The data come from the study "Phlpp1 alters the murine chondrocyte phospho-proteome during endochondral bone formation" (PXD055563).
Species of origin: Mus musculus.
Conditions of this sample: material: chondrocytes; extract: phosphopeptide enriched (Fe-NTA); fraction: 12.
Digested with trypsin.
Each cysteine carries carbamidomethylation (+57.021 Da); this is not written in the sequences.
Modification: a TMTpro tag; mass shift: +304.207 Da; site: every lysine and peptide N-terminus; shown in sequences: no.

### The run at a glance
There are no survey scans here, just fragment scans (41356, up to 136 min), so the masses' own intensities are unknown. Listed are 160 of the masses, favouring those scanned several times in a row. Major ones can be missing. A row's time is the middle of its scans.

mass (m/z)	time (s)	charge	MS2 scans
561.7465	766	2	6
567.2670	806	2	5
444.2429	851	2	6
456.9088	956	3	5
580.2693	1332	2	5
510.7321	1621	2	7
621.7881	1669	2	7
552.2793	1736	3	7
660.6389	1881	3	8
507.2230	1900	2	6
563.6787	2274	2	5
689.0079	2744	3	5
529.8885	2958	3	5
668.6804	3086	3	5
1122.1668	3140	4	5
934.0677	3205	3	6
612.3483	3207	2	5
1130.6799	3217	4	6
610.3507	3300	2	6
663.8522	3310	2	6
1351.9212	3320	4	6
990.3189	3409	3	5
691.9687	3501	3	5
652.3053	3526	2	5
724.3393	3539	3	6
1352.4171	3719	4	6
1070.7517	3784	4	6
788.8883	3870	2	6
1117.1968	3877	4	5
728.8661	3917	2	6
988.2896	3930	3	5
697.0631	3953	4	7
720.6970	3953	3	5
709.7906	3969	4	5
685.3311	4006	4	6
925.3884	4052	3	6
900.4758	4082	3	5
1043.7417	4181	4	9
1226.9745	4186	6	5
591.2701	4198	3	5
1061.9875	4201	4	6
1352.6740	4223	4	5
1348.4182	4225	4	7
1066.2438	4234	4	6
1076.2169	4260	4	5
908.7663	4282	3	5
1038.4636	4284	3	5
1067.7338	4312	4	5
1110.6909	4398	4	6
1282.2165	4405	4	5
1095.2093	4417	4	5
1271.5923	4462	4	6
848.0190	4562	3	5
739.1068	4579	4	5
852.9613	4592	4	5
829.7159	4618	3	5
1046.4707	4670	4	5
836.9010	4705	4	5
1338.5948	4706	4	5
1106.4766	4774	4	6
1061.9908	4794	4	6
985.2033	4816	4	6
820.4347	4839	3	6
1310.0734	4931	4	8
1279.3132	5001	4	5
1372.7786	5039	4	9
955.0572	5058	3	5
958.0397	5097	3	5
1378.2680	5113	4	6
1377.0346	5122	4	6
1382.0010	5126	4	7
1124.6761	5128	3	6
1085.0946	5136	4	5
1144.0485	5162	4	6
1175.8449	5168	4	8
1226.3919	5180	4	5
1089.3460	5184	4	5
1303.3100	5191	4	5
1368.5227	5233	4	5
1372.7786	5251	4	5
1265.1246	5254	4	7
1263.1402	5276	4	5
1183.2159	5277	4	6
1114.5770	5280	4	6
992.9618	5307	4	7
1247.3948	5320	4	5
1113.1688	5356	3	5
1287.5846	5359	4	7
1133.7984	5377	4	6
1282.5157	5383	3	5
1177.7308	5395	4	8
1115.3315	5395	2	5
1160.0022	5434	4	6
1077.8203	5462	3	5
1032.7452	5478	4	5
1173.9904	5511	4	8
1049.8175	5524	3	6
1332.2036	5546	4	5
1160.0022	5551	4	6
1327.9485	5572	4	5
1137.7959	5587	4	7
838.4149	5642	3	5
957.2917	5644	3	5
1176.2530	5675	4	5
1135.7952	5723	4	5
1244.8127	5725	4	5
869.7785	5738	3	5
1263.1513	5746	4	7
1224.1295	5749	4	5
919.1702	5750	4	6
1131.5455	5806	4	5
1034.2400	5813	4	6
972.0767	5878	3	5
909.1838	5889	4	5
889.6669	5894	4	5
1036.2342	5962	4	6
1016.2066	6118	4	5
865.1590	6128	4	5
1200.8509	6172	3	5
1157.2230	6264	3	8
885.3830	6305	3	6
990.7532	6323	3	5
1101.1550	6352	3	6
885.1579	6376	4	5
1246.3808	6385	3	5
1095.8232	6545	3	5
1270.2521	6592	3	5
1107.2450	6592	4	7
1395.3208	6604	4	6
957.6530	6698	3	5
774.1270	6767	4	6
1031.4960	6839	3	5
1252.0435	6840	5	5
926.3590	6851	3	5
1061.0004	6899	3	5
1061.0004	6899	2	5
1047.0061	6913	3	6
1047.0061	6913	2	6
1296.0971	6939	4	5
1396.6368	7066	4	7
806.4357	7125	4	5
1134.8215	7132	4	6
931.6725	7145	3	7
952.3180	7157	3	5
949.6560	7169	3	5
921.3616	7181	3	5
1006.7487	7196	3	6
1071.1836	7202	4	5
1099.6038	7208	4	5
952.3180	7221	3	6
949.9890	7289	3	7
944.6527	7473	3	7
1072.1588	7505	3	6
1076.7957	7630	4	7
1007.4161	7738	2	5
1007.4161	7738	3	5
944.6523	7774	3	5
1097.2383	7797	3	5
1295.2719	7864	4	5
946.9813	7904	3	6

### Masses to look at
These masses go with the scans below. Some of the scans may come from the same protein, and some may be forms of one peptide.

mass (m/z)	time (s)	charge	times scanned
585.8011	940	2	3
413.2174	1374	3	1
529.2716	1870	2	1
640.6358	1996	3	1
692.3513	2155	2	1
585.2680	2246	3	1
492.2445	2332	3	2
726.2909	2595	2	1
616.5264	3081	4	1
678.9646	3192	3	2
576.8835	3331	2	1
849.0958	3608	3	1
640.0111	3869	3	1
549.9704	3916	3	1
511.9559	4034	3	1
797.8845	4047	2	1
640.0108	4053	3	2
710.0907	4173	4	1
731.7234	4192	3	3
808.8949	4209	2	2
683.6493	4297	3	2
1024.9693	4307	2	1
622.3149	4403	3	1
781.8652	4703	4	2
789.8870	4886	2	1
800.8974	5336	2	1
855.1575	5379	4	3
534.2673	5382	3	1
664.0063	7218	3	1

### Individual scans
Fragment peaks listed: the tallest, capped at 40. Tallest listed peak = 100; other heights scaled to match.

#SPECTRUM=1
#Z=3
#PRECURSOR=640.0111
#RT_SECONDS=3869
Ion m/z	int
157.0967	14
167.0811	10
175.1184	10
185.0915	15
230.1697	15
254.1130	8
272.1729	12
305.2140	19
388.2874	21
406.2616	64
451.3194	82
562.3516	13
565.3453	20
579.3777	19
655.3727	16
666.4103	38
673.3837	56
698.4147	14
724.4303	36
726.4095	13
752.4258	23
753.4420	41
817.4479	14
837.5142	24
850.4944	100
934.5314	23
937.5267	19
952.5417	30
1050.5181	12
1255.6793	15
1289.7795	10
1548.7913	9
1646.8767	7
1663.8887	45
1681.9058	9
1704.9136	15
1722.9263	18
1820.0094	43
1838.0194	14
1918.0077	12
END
Annotation: 451.32 y(1) +K, 579.38 y(2) +Q, 666.41 y(3) +S, 753.44 y(4) +S, 850.49 y(5) +P, 937.53 y(6) +S, 406.26 b(1) +T, 562.35 y(2)-NH3, 673.38 b(4)-H3PO4, 1050.52 b(7)-H2O, 1918.01 parent, 157.10 int(SP-CO), 167.08 int(SP-H2O), 185.09 int(SP), 305.21 cleaved tag
Proposed peptides: {"TPTS[Phospho]PLSPSSQK": 0.85, "TPT[Phospho]SPLSPSSQK": 0.15}
Same sequence; the site is what is uncertain.

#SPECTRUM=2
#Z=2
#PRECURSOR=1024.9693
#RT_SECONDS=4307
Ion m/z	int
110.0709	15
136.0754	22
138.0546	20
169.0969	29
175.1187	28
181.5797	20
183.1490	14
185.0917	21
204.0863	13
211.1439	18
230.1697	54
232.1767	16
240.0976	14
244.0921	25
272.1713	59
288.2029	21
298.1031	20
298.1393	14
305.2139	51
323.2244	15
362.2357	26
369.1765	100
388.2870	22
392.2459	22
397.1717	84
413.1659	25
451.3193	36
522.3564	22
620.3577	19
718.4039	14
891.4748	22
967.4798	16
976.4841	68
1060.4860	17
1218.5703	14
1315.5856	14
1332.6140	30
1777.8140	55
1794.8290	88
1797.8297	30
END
Annotation: 175.12 y(1) +R, 272.17 y(2) +P, 362.24 b(1) +G, 891.47 b(6), 1060.49 y(10)-H3PO4, 136.08 Imm-Y, 305.21 cleaved tag
Proposed peptides: {"GIASEEGSPMPSYS[Phospho]PR": 0.55, "GIASEEGS[Phospho]PMPSYSPR": 0.25, "GIASEEGSPMPS[Phospho]YSPR": 0.05}
Same sequence; the site is what is uncertain.

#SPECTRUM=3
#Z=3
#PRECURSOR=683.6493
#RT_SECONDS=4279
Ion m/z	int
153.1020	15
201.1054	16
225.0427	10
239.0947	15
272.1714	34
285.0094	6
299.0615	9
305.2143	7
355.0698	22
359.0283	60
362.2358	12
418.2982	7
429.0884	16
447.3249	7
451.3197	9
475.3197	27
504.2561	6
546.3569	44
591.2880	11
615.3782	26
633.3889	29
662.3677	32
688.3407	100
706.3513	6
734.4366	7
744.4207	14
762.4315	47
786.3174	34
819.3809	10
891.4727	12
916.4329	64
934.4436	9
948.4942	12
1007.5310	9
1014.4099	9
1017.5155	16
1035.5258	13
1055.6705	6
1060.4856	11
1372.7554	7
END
Annotation: 272.17 y(2) +PR, 786.32 y(6), 1014.41 y(8) +PM, 362.24 b(1) +G, 475.32 b(2) +I, 546.36 b(3) +A, 633.39 b(4) +S, 762.43 b(5) +E, 891.47 b(6) +E, 948.49 b(7) +G, 1035.53 b(8) +S, 504.26 y(4)-H3PO4, 591.29 y(5)-H3PO4, 688.34 y(6)-H3PO4, 819.38 y(7)-H3PO4, 916.43 y(8)-H3PO4, 1060.49 y(10)-H3PO4, 615.38 b(4)-H2O, 744.42 b(5)-H2O, 1017.52 b(8)-H2O, 447.32 a(2), 734.44 a(5), 1007.53 a(8), 305.21 cleaved tag
Proposed peptides: {"GIASEEGSPMPSYS[Phospho]PR": 0.95}

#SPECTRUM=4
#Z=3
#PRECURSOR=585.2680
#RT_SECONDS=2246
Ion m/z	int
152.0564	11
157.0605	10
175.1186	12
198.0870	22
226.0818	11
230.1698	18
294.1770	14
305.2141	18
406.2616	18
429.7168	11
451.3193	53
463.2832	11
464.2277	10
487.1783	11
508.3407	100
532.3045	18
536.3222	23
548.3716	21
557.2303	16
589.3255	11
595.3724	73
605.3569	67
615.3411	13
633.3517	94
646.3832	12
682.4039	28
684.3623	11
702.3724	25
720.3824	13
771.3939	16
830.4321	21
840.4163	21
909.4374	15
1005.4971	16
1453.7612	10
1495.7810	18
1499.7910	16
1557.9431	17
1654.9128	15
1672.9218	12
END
Annotation: 451.32 y(1) +K, 508.34 y(2) +G, 595.37 y(3) +S, 682.40 y(4) +S, 406.26 b(1) +T, 463.28 b(2) +G, 532.30 b(3)-H3PO4, 633.35 b(4)-H3PO4, 720.38 b(5)-H3PO4, 305.21 cleaved tag
Proposed peptides: {"TGS[Phospho]TSS[Phospho]SSSGK": 0.40, "TGS[Phospho]TSSS[Phospho]SSGK": 0.30, "TGST[Phospho]SS[Phospho]SSSGK": 0.05, "none of these": 0.25}
Same sequence; the site is what is uncertain.

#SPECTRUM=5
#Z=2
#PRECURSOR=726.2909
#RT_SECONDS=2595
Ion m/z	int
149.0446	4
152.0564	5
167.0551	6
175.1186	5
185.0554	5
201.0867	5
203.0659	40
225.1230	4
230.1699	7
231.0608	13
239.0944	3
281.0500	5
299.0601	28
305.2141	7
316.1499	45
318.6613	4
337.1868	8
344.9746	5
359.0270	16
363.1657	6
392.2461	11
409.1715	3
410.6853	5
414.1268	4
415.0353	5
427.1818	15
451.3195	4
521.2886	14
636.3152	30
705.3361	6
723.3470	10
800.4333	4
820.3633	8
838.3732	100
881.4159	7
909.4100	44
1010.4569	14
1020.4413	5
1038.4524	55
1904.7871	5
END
Annotation: 414.13 y(3) +LS[Phospho]D, 392.25 b(1) +S, 521.29 b(2) +E, 636.32 b(3) +D, 723.35 b(4) +S, 838.37 b(5) +D, 909.41 b(6) +A, 1038.45 b(7) +E, 203.07 y(2)-H3PO4, 316.15 y(3)-H3PO4, 705.34 b(4)-H2O, 820.36 b(5)-H2O, 1020.44 b(7)-H2O, 881.42 a(6), 1010.46 a(7), 201.09 int(AE), 305.21 cleaved tag
Proposed peptides: {"SEDSDAELS[Phospho]D": 0.99}

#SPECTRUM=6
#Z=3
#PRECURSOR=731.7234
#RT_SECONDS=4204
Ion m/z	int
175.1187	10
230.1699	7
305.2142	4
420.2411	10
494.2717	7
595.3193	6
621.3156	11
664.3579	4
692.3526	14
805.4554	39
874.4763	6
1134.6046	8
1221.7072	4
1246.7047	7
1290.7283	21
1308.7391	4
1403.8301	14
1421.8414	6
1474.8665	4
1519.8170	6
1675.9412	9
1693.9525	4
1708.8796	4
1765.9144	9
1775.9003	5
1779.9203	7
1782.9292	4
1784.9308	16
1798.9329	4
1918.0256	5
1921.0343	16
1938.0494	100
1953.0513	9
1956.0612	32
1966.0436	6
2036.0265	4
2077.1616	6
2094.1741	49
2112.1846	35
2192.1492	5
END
Annotation: 175.12 y(1) +R, 494.27 y(4) +GYV, 595.32 y(5) +T, 805.46 y(7) +PL, 420.24 b(1) +D, 621.32 b(3) +SN, 692.35 b(4) +A, 1221.71 b(6) +PK, 874.48 y(8)-H3PO4, 1403.83 y(10)-H3PO4, 1474.87 y(11)-H3PO4, 1675.94 y(13)-H3PO4, 1290.73 b(7)-H3PO4, 664.36 a(4), 305.21 cleaved tag
Proposed peptides: {"DSNAPKS[Phospho]PLTGYVR": 0.99}

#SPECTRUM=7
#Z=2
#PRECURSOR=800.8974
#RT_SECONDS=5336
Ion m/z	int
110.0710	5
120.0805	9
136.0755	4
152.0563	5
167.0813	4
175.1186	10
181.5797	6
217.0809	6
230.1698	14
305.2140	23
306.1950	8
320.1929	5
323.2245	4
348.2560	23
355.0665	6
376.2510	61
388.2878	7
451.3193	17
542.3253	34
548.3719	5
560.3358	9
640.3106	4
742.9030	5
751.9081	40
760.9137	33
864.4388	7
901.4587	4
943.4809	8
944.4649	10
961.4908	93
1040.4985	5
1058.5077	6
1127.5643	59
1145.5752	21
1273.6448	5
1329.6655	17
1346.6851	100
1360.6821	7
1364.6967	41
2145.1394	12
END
Annotation: 175.12 y(1) +R, 864.44 y(7), 961.49 y(8) +P, 376.25 b(1) +A, 943.48 y(8)-H2O, 944.46 y(8)-NH3, 1127.56 y(10)-H3PO4, 542.33 b(3)-H3PO4, 348.26 a(1), 751.91 parent-H3PO4++, 640.31 int(PPMSQV), 120.08 Imm-F, 305.21 cleaved tag
Proposed peptides: {"APS[Phospho]PPMSQVFR": 0.90}

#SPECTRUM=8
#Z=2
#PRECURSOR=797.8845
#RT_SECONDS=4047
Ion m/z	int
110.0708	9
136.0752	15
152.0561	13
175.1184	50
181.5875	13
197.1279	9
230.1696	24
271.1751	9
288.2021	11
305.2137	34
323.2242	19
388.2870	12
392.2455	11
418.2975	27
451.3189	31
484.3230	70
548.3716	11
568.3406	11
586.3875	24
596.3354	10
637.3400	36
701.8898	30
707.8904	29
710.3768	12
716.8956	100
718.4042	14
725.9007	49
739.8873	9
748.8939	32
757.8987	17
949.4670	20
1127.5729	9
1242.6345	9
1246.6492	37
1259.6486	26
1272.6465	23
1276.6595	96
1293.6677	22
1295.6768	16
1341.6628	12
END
Annotation: 175.12 y(1) +R, 288.20 y(2) +I, 484.32 y(4) +PV, 392.25 b(1) +S, 596.34 b(3) +GF, 710.38 b(5) +GG, 271.18 y(2)-NH3, 568.34 a(3), 748.89 parent-H3PO4++, 305.21 cleaved tag
Proposed peptides: {"SGFGGM[Oxidation]SS[Phospho]PVIR": 0.85, "SGFGGM[Oxidation]S[Phospho]SPVIR": 0.15}
Same sequence; the site is what is uncertain.

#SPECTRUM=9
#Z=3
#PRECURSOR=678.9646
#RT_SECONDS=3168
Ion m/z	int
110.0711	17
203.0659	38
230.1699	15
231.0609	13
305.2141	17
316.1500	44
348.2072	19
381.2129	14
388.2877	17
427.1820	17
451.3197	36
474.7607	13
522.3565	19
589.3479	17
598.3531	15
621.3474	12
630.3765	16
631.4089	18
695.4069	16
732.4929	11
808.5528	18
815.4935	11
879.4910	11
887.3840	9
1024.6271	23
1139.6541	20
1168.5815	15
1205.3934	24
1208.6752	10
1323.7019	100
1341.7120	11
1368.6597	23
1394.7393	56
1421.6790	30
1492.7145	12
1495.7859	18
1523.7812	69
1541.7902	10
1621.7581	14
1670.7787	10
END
Compared with scan 5, the neutral mass is about 583.30 Da heavier. Shifted by that mass: scan 5's b(5) to 1421.68 (b(7) here), b(6) to 1492.71 (b(8) here), b(7) to 1621.76 (b(9) here).
Annotation: 808.55 b(2) +AK, 1024.63 b(4) +SE, 1139.65 b(5) +D, 1421.68 b(7) +S[Phospho]D, 1492.71 b(8) +A, 1621.76 b(9) +E, 203.07 y(2)-H3PO4, 316.15 y(3)-H3PO4, 1208.68 b(6)-H3PO4, 1323.70 b(7)-H3PO4, 1394.74 b(8)-H3PO4, 1523.78 b(9)-H3PO4, 305.21 cleaved tag
Proposed peptides: {"AKSEDS[Phospho]DAELS[Phospho]D": 0.98}

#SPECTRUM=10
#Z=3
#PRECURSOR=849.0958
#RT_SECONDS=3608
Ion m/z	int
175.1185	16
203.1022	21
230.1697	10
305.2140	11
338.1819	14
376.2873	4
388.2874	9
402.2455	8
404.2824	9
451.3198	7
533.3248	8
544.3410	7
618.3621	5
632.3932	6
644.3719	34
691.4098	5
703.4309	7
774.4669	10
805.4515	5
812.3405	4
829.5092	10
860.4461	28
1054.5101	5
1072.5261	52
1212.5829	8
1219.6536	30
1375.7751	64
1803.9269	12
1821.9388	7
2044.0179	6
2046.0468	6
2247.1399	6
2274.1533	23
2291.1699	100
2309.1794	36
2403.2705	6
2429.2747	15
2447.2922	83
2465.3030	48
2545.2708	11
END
Annotation: 175.12 y(1) +R, 402.25 y(3) +VQ, 644.37 y(5) +LE, 860.45 y(7) +TD, 1072.53 y(9) +PD, 404.28 b(1) +V, 533.32 b(2) +E, 632.39 b(3) +V, 703.43 b(4) +A, 774.47 b(5) +A, 618.36 b(9)++, 1054.51 y(9)-H2O, 1212.58 y(11)-H3PO4, 2044.02 y(19)-H3PO4, 1375.78 b(11)-H3PO4, 1803.93 b(15)-H3PO4, 2046.05 b(17)-H3PO4, 376.29 a(1), 2545.27 parent, 305.21 cleaved tag
Proposed peptides: {"VEVAAPAHRGT[Phospho]PDTDLEVQR": 0.99}

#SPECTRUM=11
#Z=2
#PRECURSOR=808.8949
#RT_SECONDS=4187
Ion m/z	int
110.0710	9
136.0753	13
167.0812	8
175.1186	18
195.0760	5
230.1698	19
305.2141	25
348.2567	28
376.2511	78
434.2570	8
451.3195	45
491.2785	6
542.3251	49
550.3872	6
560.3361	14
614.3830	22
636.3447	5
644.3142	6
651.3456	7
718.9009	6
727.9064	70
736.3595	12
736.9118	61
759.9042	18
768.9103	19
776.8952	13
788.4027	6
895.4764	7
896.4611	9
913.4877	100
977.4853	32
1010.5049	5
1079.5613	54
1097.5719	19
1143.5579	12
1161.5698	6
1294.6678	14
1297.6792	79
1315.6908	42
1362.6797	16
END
Compared with scan 7, this peptide measures about 16.00 Da heavier. Shared peaks include that scan's b(1) and y(1). Shifted by that mass: scan 7's y(8) to 977.49.
Annotation: 175.12 y(1) +R, 636.34 y(5), 977.49 y(8) +PPM[Oxidation], 376.25 b(1) +A, 913.49 y(8)-CH4SO, 1143.56 y(10)-H3PO4, 542.33 b(3)-H3PO4, 348.26 a(1), 759.90 parent-H3PO4++, 776.90 parent-CH4SO++, 305.21 cleaved tag
Proposed peptides: {"APS[Phospho]PPM[Oxidation]SQVFR": 0.90}

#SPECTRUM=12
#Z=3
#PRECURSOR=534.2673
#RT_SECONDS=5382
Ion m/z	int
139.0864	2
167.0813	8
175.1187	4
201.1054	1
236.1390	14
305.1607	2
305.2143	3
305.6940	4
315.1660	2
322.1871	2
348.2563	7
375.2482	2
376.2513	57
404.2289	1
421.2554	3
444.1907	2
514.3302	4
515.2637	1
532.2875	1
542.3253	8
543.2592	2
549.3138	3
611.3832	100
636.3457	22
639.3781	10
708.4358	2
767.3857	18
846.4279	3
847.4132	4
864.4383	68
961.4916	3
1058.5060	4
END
The same neutral mass as scan 7, in a different charge state. Shared peaks include scan 7's b(1), y(1), y(7) and y(8).
Annotation: 175.12 y(1) +R, 322.19 y(2) +F, 421.26 y(3) +V, 549.31 y(4) +Q, 636.35 y(5) +S, 767.39 y(6) +M, 864.44 y(7) +P, 961.49 y(8) +P, 376.25 b(1) +A, 305.16 y(2)-NH3, 404.23 y(3)-NH3, 532.29 y(4)-NH3, 846.43 y(7)-H2O, 847.41 y(7)-NH3, 542.33 b(3)-H3PO4, 639.38 b(4)-H3PO4, 348.26 a(1), 315.17 int(SQV), 444.19 int(PMSQ), 543.26 int(PMSQV), 305.21 cleaved tag
Proposed peptides: {"APS[Phospho]PPMSQVFR": 0.99}

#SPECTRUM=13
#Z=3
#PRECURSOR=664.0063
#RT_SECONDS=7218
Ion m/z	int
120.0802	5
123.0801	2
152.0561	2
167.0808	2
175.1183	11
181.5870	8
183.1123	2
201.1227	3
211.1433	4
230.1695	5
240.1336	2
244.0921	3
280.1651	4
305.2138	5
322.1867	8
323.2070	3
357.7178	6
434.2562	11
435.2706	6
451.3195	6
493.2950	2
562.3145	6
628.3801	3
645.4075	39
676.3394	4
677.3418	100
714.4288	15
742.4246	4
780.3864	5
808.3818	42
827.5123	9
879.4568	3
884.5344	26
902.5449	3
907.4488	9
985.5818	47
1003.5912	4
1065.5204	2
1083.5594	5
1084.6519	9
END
Annotation: 175.12 y(1) +R, 322.19 y(2) +F, 435.27 y(3) +L, 645.41 y(5) +PL, 323.21 y(5)++, 1083.56 y(9), 434.26 b(1) +E, 562.31 b(2) +Q, 677.34 b(3) +D, 808.38 b(4) +M, 907.45 b(5) +V, 1065.52 b(7) +TG, 628.38 y(5)-NH3, 714.43 y(6)-H3PO4, 357.72 y(6)-H3PO4++, 827.51 y(7)-H3PO4, 884.53 y(8)-H3PO4, 985.58 y(9)-H3PO4, 493.30 y(9)-H3PO4++, 1084.65 y(10)-H3PO4, 780.39 a(4), 879.46 a(5), 183.11 int(VT-H2O), 201.12 int(VT), 211.14 int(PL), 244.09 int(QD), 120.08 Imm-F, 305.21 cleaved tag
Proposed peptides: {"EQDMVTGLS[Phospho]PLLFR": 0.99}

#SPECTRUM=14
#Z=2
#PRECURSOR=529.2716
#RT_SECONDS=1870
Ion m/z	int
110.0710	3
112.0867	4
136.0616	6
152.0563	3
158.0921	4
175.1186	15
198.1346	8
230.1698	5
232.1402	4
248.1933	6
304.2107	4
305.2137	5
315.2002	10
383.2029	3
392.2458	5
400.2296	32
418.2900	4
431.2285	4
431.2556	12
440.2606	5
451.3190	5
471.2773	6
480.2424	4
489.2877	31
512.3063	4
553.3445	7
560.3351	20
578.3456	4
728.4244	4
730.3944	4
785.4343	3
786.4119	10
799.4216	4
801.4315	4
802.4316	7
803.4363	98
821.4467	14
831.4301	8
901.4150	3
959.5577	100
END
Annotation: 175.12 y(1) +R, 232.14 y(2) +G, 400.23 y(4) +PA, 392.25 b(1) +S, 158.09 y(1)-NH3, 383.20 y(4)-NH3, 560.34 b(3)-H3PO4, 728.42 b(5)-H3PO4, 785.43 b(6)-H3PO4, 112.09 Imm-R-NH3, 305.21 cleaved tag
Proposed peptides: {"SVS[Phospho]PAGR": 0.98}

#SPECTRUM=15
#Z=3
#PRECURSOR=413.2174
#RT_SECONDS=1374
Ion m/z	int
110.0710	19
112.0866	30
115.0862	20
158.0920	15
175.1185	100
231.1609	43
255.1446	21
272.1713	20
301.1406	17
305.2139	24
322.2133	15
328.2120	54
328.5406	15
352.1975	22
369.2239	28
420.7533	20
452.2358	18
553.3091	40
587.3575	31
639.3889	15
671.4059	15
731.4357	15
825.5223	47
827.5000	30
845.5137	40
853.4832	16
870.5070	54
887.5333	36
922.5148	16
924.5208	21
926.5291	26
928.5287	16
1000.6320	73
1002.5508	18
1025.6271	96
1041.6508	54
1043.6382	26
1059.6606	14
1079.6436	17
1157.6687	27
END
Annotation: 175.12 y(1) +R, 272.17 y(2) +P, 369.22 y(3) +P, 553.31 y(5) +PS, 231.16 b(1)++ +R, 158.09 y(1)-NH3, 255.14 y(2)-NH3, 352.20 y(3)-NH3, 587.36 b(3)-H3PO4, 112.09 Imm-R-NH3, 305.21 cleaved tag
Proposed peptides: {"RGS[Phospho]PSPPR": 0.98}

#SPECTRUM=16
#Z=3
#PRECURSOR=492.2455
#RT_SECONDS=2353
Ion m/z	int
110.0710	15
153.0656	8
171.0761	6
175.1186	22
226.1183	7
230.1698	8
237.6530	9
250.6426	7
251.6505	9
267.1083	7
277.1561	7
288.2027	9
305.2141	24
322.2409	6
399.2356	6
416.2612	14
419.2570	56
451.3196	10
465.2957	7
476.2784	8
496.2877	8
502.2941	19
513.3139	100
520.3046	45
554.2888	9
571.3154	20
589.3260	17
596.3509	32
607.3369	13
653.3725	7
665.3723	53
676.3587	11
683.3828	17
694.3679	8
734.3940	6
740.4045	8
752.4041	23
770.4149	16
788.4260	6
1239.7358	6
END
Annotation: 175.12 y(1) +R, 288.20 y(2) +L, 416.26 y(3) +Q, 513.31 y(4) +P, 419.26 b(1) +N, 520.30 b(2) +T, 607.34 b(3) +S, 694.37 b(4) +S, 399.24 y(3)-NH3, 496.29 y(4)-NH3, 596.35 y(5)-H3PO4, 683.38 y(6)-H3PO4, 770.41 y(7)-H3PO4, 502.29 b(2)-H2O, 589.33 b(3)-H2O, 676.36 b(4)-H2O, 226.12 int(PQ), 305.21 cleaved tag
Proposed peptides: {"NTSSST[Phospho]PQLR": 0.95}

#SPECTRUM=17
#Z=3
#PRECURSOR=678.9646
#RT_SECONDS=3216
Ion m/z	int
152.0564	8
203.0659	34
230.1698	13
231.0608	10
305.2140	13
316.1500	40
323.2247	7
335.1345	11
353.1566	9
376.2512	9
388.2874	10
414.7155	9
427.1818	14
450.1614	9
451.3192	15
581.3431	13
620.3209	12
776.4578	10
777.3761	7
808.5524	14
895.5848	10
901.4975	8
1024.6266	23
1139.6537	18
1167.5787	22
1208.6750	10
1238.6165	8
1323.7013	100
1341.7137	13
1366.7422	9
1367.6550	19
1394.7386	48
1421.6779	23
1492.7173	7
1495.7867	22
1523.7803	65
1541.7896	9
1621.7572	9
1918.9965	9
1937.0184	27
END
The same precursor as scan 9. The peaks in common include that scan's b(2), b(4), b(5), b(7), b(8) and b(9).
Annotation: 376.25 b(1) +A, 808.55 b(2) +K, 895.58 b(3) +S, 1024.63 b(4) +E, 1139.65 b(5) +D, 1421.68 b(7) +S[Phospho]D, 1492.72 b(8) +A, 1621.76 b(9) +E, 203.07 y(2)-H3PO4, 316.15 y(3)-H3PO4, 1208.68 b(6)-H3PO4, 1323.70 b(7)-H3PO4, 1394.74 b(8)-H3PO4, 1523.78 b(9)-H3PO4, 305.21 cleaved tag
Proposed peptides: {"AKSEDS[Phospho]DAELS[Phospho]D": 0.99}

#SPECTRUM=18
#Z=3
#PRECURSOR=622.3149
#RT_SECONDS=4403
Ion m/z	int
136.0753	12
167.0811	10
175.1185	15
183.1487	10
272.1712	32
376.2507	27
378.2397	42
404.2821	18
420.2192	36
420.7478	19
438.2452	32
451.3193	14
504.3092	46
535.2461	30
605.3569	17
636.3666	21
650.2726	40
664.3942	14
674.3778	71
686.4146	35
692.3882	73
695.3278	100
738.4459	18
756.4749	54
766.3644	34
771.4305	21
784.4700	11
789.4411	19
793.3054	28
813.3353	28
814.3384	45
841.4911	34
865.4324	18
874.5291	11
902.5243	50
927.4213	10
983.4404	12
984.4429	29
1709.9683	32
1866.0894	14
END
Annotation: 175.12 y(1) +R, 272.17 y(2) +P, 793.31 y(6), 404.28 b(1) +V, 605.36 b(4) +SGG, 692.39 b(5) +S, 789.44 b(6) +P, 902.52 b(7) +L, 438.25 y(4)-H3PO4, 695.33 y(6)-H3PO4, 766.36 y(7)-H3PO4, 865.43 y(8)-H3PO4, 674.38 b(5)-H2O, 771.43 b(6)-H2O, 664.39 a(5), 874.53 a(7)
Proposed peptides: {"VSGGSPLVAPCPS[Phospho]PR": 0.99}

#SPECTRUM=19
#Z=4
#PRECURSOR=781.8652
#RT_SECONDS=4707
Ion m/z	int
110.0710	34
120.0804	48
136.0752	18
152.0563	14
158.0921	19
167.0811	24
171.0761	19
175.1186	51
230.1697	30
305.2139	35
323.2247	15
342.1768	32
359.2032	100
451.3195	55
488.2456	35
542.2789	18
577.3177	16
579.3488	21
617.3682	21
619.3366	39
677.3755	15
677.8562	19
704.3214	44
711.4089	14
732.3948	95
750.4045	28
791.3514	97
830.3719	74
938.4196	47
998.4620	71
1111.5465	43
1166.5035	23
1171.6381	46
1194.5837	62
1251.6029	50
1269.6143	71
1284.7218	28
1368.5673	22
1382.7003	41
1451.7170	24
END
Annotation: 175.12 y(1) +R, 359.20 y(3) +PS, 488.25 y(4) +E, 704.32 y(6) +SE, 791.35 y(7) +S, 938.42 y(8) +F, 1166.50 y(10) +NN, 1368.57 y(12) +SD, 830.37 b(4), 998.46 b(6) +PA, 1111.55 b(7) +L, 1269.61 b(9) +TG, 1382.70 b(10) +L, 158.09 y(1)-NH3, 342.18 y(3)-NH3, 617.37 b(3)-H3PO4, 732.39 b(4)-H3PO4, 1194.58 b(8)-H2O, 1171.64 b(9)-H3PO4, 1251.60 b(9)-H2O, 1284.72 b(10)-H3PO4, 1451.72 b(11)-H2O, 120.08 Imm-F, 305.21 cleaved tag
Proposed peptides: {"RS[Phospho]SDPALTGLSTSVSDNNFSSEEPSR": 0.60, "RSS[Phospho]DPALTGLSTSVSDNNFSSEEPSR": 0.40}
Same sequence; the site is what is uncertain.

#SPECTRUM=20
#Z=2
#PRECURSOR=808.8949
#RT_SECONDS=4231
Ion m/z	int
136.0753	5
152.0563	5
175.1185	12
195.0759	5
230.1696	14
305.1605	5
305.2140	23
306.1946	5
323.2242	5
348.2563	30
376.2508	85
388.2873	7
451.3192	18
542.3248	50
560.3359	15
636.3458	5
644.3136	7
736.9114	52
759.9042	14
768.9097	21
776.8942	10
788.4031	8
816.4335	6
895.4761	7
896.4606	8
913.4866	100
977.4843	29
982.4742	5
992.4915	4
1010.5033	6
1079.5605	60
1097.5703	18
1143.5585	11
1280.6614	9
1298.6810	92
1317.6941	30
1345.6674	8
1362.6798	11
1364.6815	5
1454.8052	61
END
Same precursor as scan 11. Shared peaks include that scan's b(1), y(1), y(5) and y(8).
Annotation: 175.12 y(1) +R, 636.35 y(5), 977.48 y(8) +PPM[Oxidation], 376.25 b(1) +A, 305.16 y(2)-NH3, 816.43 y(7)-CH4SO, 913.49 y(8)-CH4SO, 1143.56 y(10)-H3PO4, 542.32 b(3)-H3PO4, 348.26 a(1), 759.90 parent-H3PO4++, 776.89 parent-CH4SO++, 305.21 cleaved tag
Proposed peptides: {"APS[Phospho]PPM[Oxidation]SQVFR": 0.90}

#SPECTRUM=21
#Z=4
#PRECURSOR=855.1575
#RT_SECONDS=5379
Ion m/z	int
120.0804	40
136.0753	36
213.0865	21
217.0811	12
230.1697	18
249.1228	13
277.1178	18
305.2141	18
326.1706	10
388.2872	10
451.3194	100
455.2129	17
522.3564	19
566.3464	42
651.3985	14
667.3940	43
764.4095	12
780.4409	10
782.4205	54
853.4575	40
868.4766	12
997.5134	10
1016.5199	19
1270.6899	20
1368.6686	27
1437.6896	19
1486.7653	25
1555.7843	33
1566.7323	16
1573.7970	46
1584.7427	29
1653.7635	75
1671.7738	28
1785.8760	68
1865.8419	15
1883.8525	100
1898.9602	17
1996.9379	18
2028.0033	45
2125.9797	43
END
Annotation: 451.32 y(1) +K, 566.35 y(2) +D, 667.39 y(3) +T, 782.42 y(4) +D, 853.46 y(5) +A, 1016.52 y(6) +Y, 1368.67 b(6), 1584.74 b(8) +SE, 1671.77 b(9) +S, 1883.85 b(11) +PD, 1996.94 b(12) +L, 2125.98 b(13) +E, 764.41 y(4)-H2O, 1270.69 b(6)-H3PO4, 1437.69 b(7)-H2O, 1486.77 b(8)-H3PO4, 1566.73 b(8)-H2O, 1573.80 b(9)-H3PO4, 1653.76 b(9)-H2O, 1785.88 b(11)-H3PO4, 1865.84 b(11)-H2O, 1898.96 b(12)-H3PO4, 2028.00 b(13)-H3PO4, 213.09 int(PD), 217.08 int(SE), 249.12 int(EF-CO), 277.12 int(EF), 326.17 int(PDL), 455.21 int(PDLE), 120.08 Imm-F, 136.08 Imm-Y, 305.21 cleaved tag
Proposed peptides: {"KDS[Phospho]EGYSESPDLEFEYADTDK": 0.98}

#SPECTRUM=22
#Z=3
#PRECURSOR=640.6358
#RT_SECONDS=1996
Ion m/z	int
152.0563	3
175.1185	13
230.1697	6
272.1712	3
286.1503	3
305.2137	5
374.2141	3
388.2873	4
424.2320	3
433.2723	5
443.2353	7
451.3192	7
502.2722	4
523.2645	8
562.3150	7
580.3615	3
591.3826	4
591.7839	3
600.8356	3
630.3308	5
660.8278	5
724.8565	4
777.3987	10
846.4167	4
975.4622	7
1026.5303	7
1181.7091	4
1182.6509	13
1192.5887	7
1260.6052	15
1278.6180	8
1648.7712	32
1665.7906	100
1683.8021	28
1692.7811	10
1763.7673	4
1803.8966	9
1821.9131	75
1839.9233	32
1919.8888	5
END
Annotation: 175.12 y(1) +R, 374.21 y(3) +AQ, 502.27 y(4) +Q, 630.33 y(5) +Q, 777.40 y(6) +F, 433.27 b(1) +Q, 562.32 b(2) +E, 424.23 b(4)++ +ER, 286.15 y(2)-NH3, 846.42 y(7)-H3PO4, 975.46 y(8)-H3PO4, 1260.61 y(10)-H3PO4, 523.26 b(6)-H3PO4++, 1192.59 b(7)-H3PO4, 660.83 b(8)-H3PO4++, 724.86 b(9)-H3PO4++, 1919.89 parent, 305.21 cleaved tag
Proposed peptides: {"QEERES[Phospho]FQQAQR": 0.99}

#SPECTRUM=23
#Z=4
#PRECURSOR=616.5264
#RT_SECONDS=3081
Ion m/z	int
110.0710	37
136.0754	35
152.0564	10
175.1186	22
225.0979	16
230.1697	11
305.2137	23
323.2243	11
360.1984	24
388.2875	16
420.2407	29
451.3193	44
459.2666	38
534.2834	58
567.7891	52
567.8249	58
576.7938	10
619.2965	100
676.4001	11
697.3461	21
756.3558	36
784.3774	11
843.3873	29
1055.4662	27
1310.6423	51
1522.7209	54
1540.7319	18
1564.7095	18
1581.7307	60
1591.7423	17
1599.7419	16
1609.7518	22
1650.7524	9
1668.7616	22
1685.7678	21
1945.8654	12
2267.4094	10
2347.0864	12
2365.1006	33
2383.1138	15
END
Annotation: 175.12 y(1) +R, 360.20 y(3) +AN, 459.27 y(4) +V, 619.30 y(5) +C, 756.36 y(6) +H, 843.39 y(7) +S, 1055.47 y(9) +PD, 1599.74 y(14), 420.24 b(1) +N[Deamidated], 534.28 b(2) +N, 1581.73 y(14)-H2O, 1668.76 y(15)-H2O, 225.10 int(SH), 110.07 Imm-H, 136.08 Imm-Y, 305.21 cleaved tag
Proposed peptides: {"N[Deamidated]NY[Phospho]SPGRFSPDSHCVANR": 0.85, "none of these": 0.15}

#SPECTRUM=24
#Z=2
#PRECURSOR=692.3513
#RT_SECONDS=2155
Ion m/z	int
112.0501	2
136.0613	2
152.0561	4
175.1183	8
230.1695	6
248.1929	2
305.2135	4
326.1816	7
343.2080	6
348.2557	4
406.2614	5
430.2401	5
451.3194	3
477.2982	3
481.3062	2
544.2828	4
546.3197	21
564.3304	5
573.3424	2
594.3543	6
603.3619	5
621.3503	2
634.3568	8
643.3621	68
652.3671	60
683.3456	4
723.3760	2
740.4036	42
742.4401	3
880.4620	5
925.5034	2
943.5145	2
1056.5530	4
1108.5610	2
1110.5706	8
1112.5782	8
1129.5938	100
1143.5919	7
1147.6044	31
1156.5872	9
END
Annotation: 175.12 y(1) +R, 343.21 y(3) +PA, 430.24 y(4) +S, 544.28 y(5) +N, 740.40 y(7) +PV, 406.26 b(1) +T, 477.30 b(2) +A, 326.18 y(3)-NH3, 723.38 y(7)-NH3, 880.46 y(9)-H3PO4, 546.32 b(3)-H3PO4, 742.44 b(5)-H3PO4, 943.51 b(7)-H3PO4, 683.35 parent-H2O++, 305.21 cleaved tag
Proposed peptides: {"TAS[Phospho]PVNSPAR": 0.99}

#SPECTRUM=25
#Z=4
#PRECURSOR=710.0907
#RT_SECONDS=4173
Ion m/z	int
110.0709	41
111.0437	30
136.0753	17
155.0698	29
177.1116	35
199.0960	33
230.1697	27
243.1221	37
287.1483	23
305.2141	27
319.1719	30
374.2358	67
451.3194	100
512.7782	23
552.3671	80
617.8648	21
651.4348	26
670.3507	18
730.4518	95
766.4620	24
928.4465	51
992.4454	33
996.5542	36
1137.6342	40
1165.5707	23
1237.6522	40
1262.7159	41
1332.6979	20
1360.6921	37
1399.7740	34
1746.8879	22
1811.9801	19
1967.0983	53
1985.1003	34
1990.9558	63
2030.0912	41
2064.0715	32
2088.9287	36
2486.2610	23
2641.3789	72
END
Annotation: 451.32 y(1) +K, 552.37 y(2) +T, 651.43 y(3) +V, 766.46 y(4) +D, 1360.69 b(10), 1262.72 b(10)-H3PO4, 1399.77 b(11)-H3PO4, 2088.93 b(16)-H3PO4, 1332.70 a(10), 110.07 Imm-H, 136.08 Imm-Y, 305.21 cleaved tag
Proposed peptides: {"S[Phospho]PPRPSPGSLHYS[Phospho]DEDVTK": 0.50, "S[Phospho]PPRPSPGSLHY[Phospho]SDEDVTK": 0.30, "SPPRPS[Phospho]PGSLHYS[Phospho]DEDVTK": 0.05, "none of these": 0.15}
Same sequence; the site is what is uncertain.

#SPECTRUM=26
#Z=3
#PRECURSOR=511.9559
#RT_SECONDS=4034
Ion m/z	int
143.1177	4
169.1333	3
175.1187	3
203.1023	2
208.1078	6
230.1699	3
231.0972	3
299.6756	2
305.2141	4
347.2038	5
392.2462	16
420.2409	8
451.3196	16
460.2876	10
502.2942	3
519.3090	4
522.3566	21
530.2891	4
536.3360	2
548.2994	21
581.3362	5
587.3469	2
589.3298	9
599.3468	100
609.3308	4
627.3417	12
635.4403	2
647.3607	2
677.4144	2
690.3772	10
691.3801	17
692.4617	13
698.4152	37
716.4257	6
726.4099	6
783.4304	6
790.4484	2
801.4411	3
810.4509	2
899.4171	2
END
Annotation: 451.32 y(1) +K, 522.36 y(2) +A, 635.44 y(3) +L, 692.46 y(4) +G, 392.25 b(1) +S, 899.42 b(6), 548.30 b(3)-H3PO4, 801.44 b(6)-H3PO4, 305.21 cleaved tag
Proposed peptides: {"SSS[Phospho]PVGLAK": 0.85, "SS[Phospho]SPVGLAK": 0.15}
Same sequence; the site is what is uncertain.

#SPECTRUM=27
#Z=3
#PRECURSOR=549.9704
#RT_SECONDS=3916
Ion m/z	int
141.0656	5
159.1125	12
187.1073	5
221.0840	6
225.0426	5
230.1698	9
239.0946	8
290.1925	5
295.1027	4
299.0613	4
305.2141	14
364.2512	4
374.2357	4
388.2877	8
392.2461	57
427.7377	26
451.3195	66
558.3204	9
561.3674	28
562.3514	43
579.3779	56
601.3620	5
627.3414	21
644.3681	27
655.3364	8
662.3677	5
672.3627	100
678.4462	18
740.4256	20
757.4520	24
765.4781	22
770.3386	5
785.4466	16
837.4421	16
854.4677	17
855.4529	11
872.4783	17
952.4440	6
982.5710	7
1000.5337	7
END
Annotation: 451.32 y(1) +K, 579.38 y(2) +Q, 290.19 y(2)++, 678.45 y(3) +V, 765.48 y(4) +S, 392.25 b(1) +S, 770.34 b(4) +PS[Phospho]N, 561.37 y(2)-H2O, 562.35 y(2)-NH3, 374.24 y(4)-H2O++, 558.32 b(3)-H3PO4, 672.36 b(4)-H3PO4, 785.45 b(5)-H3PO4, 872.48 b(6)-H3PO4, 952.44 b(6)-H2O, 364.25 a(1), 159.11 int(SV-CO), 187.11 int(SV), 305.21 cleaved tag
Proposed peptides: {"SPS[Phospho]NISVQK": 0.95}

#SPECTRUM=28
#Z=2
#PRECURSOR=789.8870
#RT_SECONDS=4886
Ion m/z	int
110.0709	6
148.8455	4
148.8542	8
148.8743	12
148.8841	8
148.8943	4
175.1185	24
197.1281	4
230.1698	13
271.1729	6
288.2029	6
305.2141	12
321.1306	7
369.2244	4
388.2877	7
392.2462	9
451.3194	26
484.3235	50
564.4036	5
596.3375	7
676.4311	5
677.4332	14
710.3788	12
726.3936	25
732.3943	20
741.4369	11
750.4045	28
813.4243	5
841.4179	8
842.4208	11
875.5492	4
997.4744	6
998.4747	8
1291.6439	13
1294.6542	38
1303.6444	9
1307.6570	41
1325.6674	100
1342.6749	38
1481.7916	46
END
Compared with scan 8, the neutral mass is about 16.00 Da lighter. Recurring here: scan 8's b(1), b(3), b(5), y(1), y(2) and y(4).
Annotation: 175.12 y(1) +R, 288.20 y(2) +I, 484.32 y(4) +PV, 392.25 b(1) +S, 596.34 b(3) +GF, 710.38 b(5) +GG, 841.42 b(6) +M, 271.17 y(2)-NH3, 997.47 b(8)-H3PO4, 813.42 a(6), 305.21 cleaved tag
Proposed peptides: {"SGFGGMSS[Phospho]PVIR": 0.90, "SGFGGMS[Phospho]SPVIR": 0.10}
Same sequence; the site is what is uncertain.

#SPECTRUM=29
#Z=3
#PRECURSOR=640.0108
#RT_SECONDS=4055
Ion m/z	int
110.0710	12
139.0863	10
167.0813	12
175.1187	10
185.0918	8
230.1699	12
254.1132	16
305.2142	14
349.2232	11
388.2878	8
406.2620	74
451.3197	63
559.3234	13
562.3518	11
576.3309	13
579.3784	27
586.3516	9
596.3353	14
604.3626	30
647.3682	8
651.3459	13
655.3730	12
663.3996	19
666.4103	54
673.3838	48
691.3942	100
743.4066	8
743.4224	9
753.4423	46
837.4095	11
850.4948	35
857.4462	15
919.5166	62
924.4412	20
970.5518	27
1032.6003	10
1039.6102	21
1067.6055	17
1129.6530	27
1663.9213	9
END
The same precursor as scan 1, but 3 min later. A modification may sit on another residue here, which would move the fragments between the two sites. Shared peaks include that scan's b(1), y(1), y(2), y(3), y(4) and y(5).
Annotation: 451.32 y(1) +K, 579.38 y(2) +Q, 666.41 y(3) +S, 753.44 y(4) +S, 850.49 y(5) +P, 406.26 b(1) +T, 604.36 b(3) +PT, 691.39 b(4) +S, 562.35 y(2)-NH3, 919.52 y(6)-H3PO4, 1032.60 y(7)-H3PO4, 1129.65 y(8)-H3PO4, 586.35 b(3)-H2O, 673.38 b(4)-H2O, 970.55 b(7)-H3PO4, 1067.61 b(8)-H3PO4, 663.40 a(4), 167.08 int(SP-H2O), 185.09 int(SP), 305.21 cleaved tag
Proposed peptides: {"TPTSPLS[Phospho]PSSQK": 0.99}

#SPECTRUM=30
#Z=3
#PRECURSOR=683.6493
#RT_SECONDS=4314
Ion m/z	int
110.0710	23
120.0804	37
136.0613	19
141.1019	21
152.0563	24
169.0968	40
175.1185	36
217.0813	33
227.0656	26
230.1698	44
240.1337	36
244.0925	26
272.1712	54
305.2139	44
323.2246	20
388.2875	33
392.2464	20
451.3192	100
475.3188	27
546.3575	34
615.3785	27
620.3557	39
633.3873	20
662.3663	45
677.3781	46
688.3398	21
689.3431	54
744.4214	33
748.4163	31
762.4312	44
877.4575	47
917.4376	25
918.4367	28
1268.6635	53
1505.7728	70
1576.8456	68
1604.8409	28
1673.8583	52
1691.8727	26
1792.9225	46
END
The same precursor as scan 3. Shared peaks include scan 3's b(2), b(3), b(4), b(5) and y(2).
Annotation: 175.12 y(1) +R, 272.17 y(2) +P, 475.32 b(2) +GI, 546.36 b(3) +A, 633.39 b(4) +S, 762.43 b(5) +E, 688.34 y(6)-H3PO4, 615.38 b(4)-H2O, 744.42 b(5)-H2O, 305.21 cleaved tag
Proposed peptides: {"GIASEEGSPMPSYS[Phospho]PR": 0.60, "GIASEEGS[Phospho]PMPSYSPR": 0.20, "GIASEEGSPMPS[Phospho]YSPR": 0.10}
Same sequence; the site is what is uncertain.

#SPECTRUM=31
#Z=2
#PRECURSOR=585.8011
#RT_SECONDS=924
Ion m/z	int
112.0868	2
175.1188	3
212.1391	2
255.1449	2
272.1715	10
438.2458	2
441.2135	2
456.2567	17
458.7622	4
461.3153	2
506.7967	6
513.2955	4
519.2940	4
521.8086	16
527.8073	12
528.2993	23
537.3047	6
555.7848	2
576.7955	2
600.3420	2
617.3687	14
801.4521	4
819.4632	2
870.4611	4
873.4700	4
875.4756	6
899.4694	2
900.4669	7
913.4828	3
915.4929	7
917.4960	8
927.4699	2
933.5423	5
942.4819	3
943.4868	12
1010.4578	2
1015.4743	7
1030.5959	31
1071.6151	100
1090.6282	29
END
Annotation: 175.12 y(1) +R, 272.17 y(2) +P, 456.26 y(4) +PS, 461.32 b(1) +R, 255.14 y(2)-NH3, 438.25 y(4)-H2O, 617.37 b(3)-H3PO4, 801.45 b(5)-H3PO4, 441.21 b(5)-H2O++, 576.80 parent-H2O++, 112.09 Imm-R-NH3
Proposed peptides: {"RSS[Phospho]PSPR": 0.90, "RS[Phospho]SPSPR": 0.05}
Same sequence; the site is what is uncertain.

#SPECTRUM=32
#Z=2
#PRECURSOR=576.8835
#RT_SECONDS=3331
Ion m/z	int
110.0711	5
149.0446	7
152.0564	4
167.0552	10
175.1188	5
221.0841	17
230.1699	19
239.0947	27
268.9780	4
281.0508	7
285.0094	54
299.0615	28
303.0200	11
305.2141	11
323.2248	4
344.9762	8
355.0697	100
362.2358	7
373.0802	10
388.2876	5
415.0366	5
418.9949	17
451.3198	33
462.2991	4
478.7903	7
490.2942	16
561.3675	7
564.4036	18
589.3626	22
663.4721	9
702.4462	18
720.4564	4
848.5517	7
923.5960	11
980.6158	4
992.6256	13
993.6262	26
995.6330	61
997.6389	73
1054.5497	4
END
Annotation: no ion series assigned
Proposed peptides: no reliable match

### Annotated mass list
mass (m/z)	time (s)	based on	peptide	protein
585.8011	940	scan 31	RSS[Phospho]PSPR (site uncertain)	Znf318
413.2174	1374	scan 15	RGS[Phospho]PSPPR	Znf318
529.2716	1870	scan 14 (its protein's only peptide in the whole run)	SVS[Phospho]PAGR	Ttn (rests on one peptide)
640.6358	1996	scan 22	QEERES[Phospho]FQQAQR	Pard3
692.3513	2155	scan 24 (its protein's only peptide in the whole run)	TAS[Phospho]PVNSPAR	Fsd1 (rests on one peptide)
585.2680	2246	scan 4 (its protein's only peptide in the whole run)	TGS[Phospho]TSS[Phospho]SSSGK (only a guess)	Eml1, if the peptide is right (rests on one peptide)
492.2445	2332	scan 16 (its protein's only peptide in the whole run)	NTSSST[Phospho]PQLR	Trpm7 (rests on one peptide)
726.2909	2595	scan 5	SEDSDAELS[Phospho]D	Zmym4
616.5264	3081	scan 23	N[Deamidated]NY[Phospho]SPGRFSPDSHCVANR	Pard3
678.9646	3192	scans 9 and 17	AKSEDS[Phospho]DAELS[Phospho]D	Zmym4
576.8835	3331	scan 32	unknown	-
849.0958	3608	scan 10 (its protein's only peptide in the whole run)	VEVAAPAHRGT[Phospho]PDTDLEVQR	Atxn1l (rests on one peptide)
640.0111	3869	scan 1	TPTS[Phospho]PLSPSSQK (site uncertain)	Cep350
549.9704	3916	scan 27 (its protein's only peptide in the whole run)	SPS[Phospho]NISVQK	Iqce (rests on one peptide)
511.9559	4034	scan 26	SSS[Phospho]PVGLAK (site uncertain)	Eif4enif1
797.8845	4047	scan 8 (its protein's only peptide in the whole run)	SGFGGM[Oxidation]SS[Phospho]PVIR (site uncertain)	Nup107 (rests on one peptide)
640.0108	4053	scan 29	TPTSPLS[Phospho]PSSQK	Cep350
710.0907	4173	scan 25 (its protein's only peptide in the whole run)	S[Phospho]PPRPSPGSLHYS[Phospho]DEDVTK (site uncertain)	Sdk2 (rests on one peptide)
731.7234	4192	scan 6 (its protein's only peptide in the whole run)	DSNAPKS[Phospho]PLTGYVR	Hmg20a (rests on one peptide)
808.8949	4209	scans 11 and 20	APS[Phospho]PPM[Oxidation]SQVFR	Eif4enif1
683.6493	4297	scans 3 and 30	GIASEEGSPMPSYS[Phospho]PR	Cep350
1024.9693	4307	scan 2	GIASEEGSPMPSYS[Phospho]PR (site uncertain)	Cep350
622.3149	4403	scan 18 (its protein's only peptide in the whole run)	VSGGSPLVAPCPS[Phospho]PR	Setd6 (rests on one peptide)
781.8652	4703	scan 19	RS[Phospho]SDPALTGLSTSVSDNNFSSEEPSR (site uncertain)	Pard3
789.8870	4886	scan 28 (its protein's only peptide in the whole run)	SGFGGMSS[Phospho]PVIR (site uncertain)	Nup107 (rests on one peptide)
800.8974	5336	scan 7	APS[Phospho]PPMSQVFR	Eif4enif1
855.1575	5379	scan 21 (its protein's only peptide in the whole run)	KDS[Phospho]EGYSESPDLEFEYADTDK	Strip1 (rests on one peptide)
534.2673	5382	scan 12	APS[Phospho]PPMSQVFR	Eif4enif1
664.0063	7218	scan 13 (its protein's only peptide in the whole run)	EQDMVTGLS[Phospho]PLLFR	Mast2 (rests on one peptide)

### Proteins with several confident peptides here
- Scans 1, 2, 3, 29 and 30: 2 peptides of Centrosome-associated protein 350 (Cep350, E9Q309). These scans cover residues 1253-1264 and 1917-1932 of its 3095 residues.
- Scans 5, 9 and 17: 2 peptides of Zinc finger MYM-type protein 4 (Zmym4, A2A791). These scans cover residues 1538-1549 of its 1549 residues.
- Scans 7, 11, 12, 20 and 26: 2 peptides of Eukaryotic translation initiation factor 4E transporter (Eif4enif1, Q9EST3). These scans cover residues 561-571 and 947-955 of its 983 residues.
- Scans 15 and 31: 2 peptides of Zinc finger protein 318 (Znf318, Q99PP2). These scans cover residues 77-84 and 337-343 of its 2237 residues.
- Scans 19, 22 and 23: 3 peptides of Partitioning defective 3 homolog (Pard3, Q99NH2). These scans cover residues 142-167, 375-392 and 1202-1213 of its 1333 residues.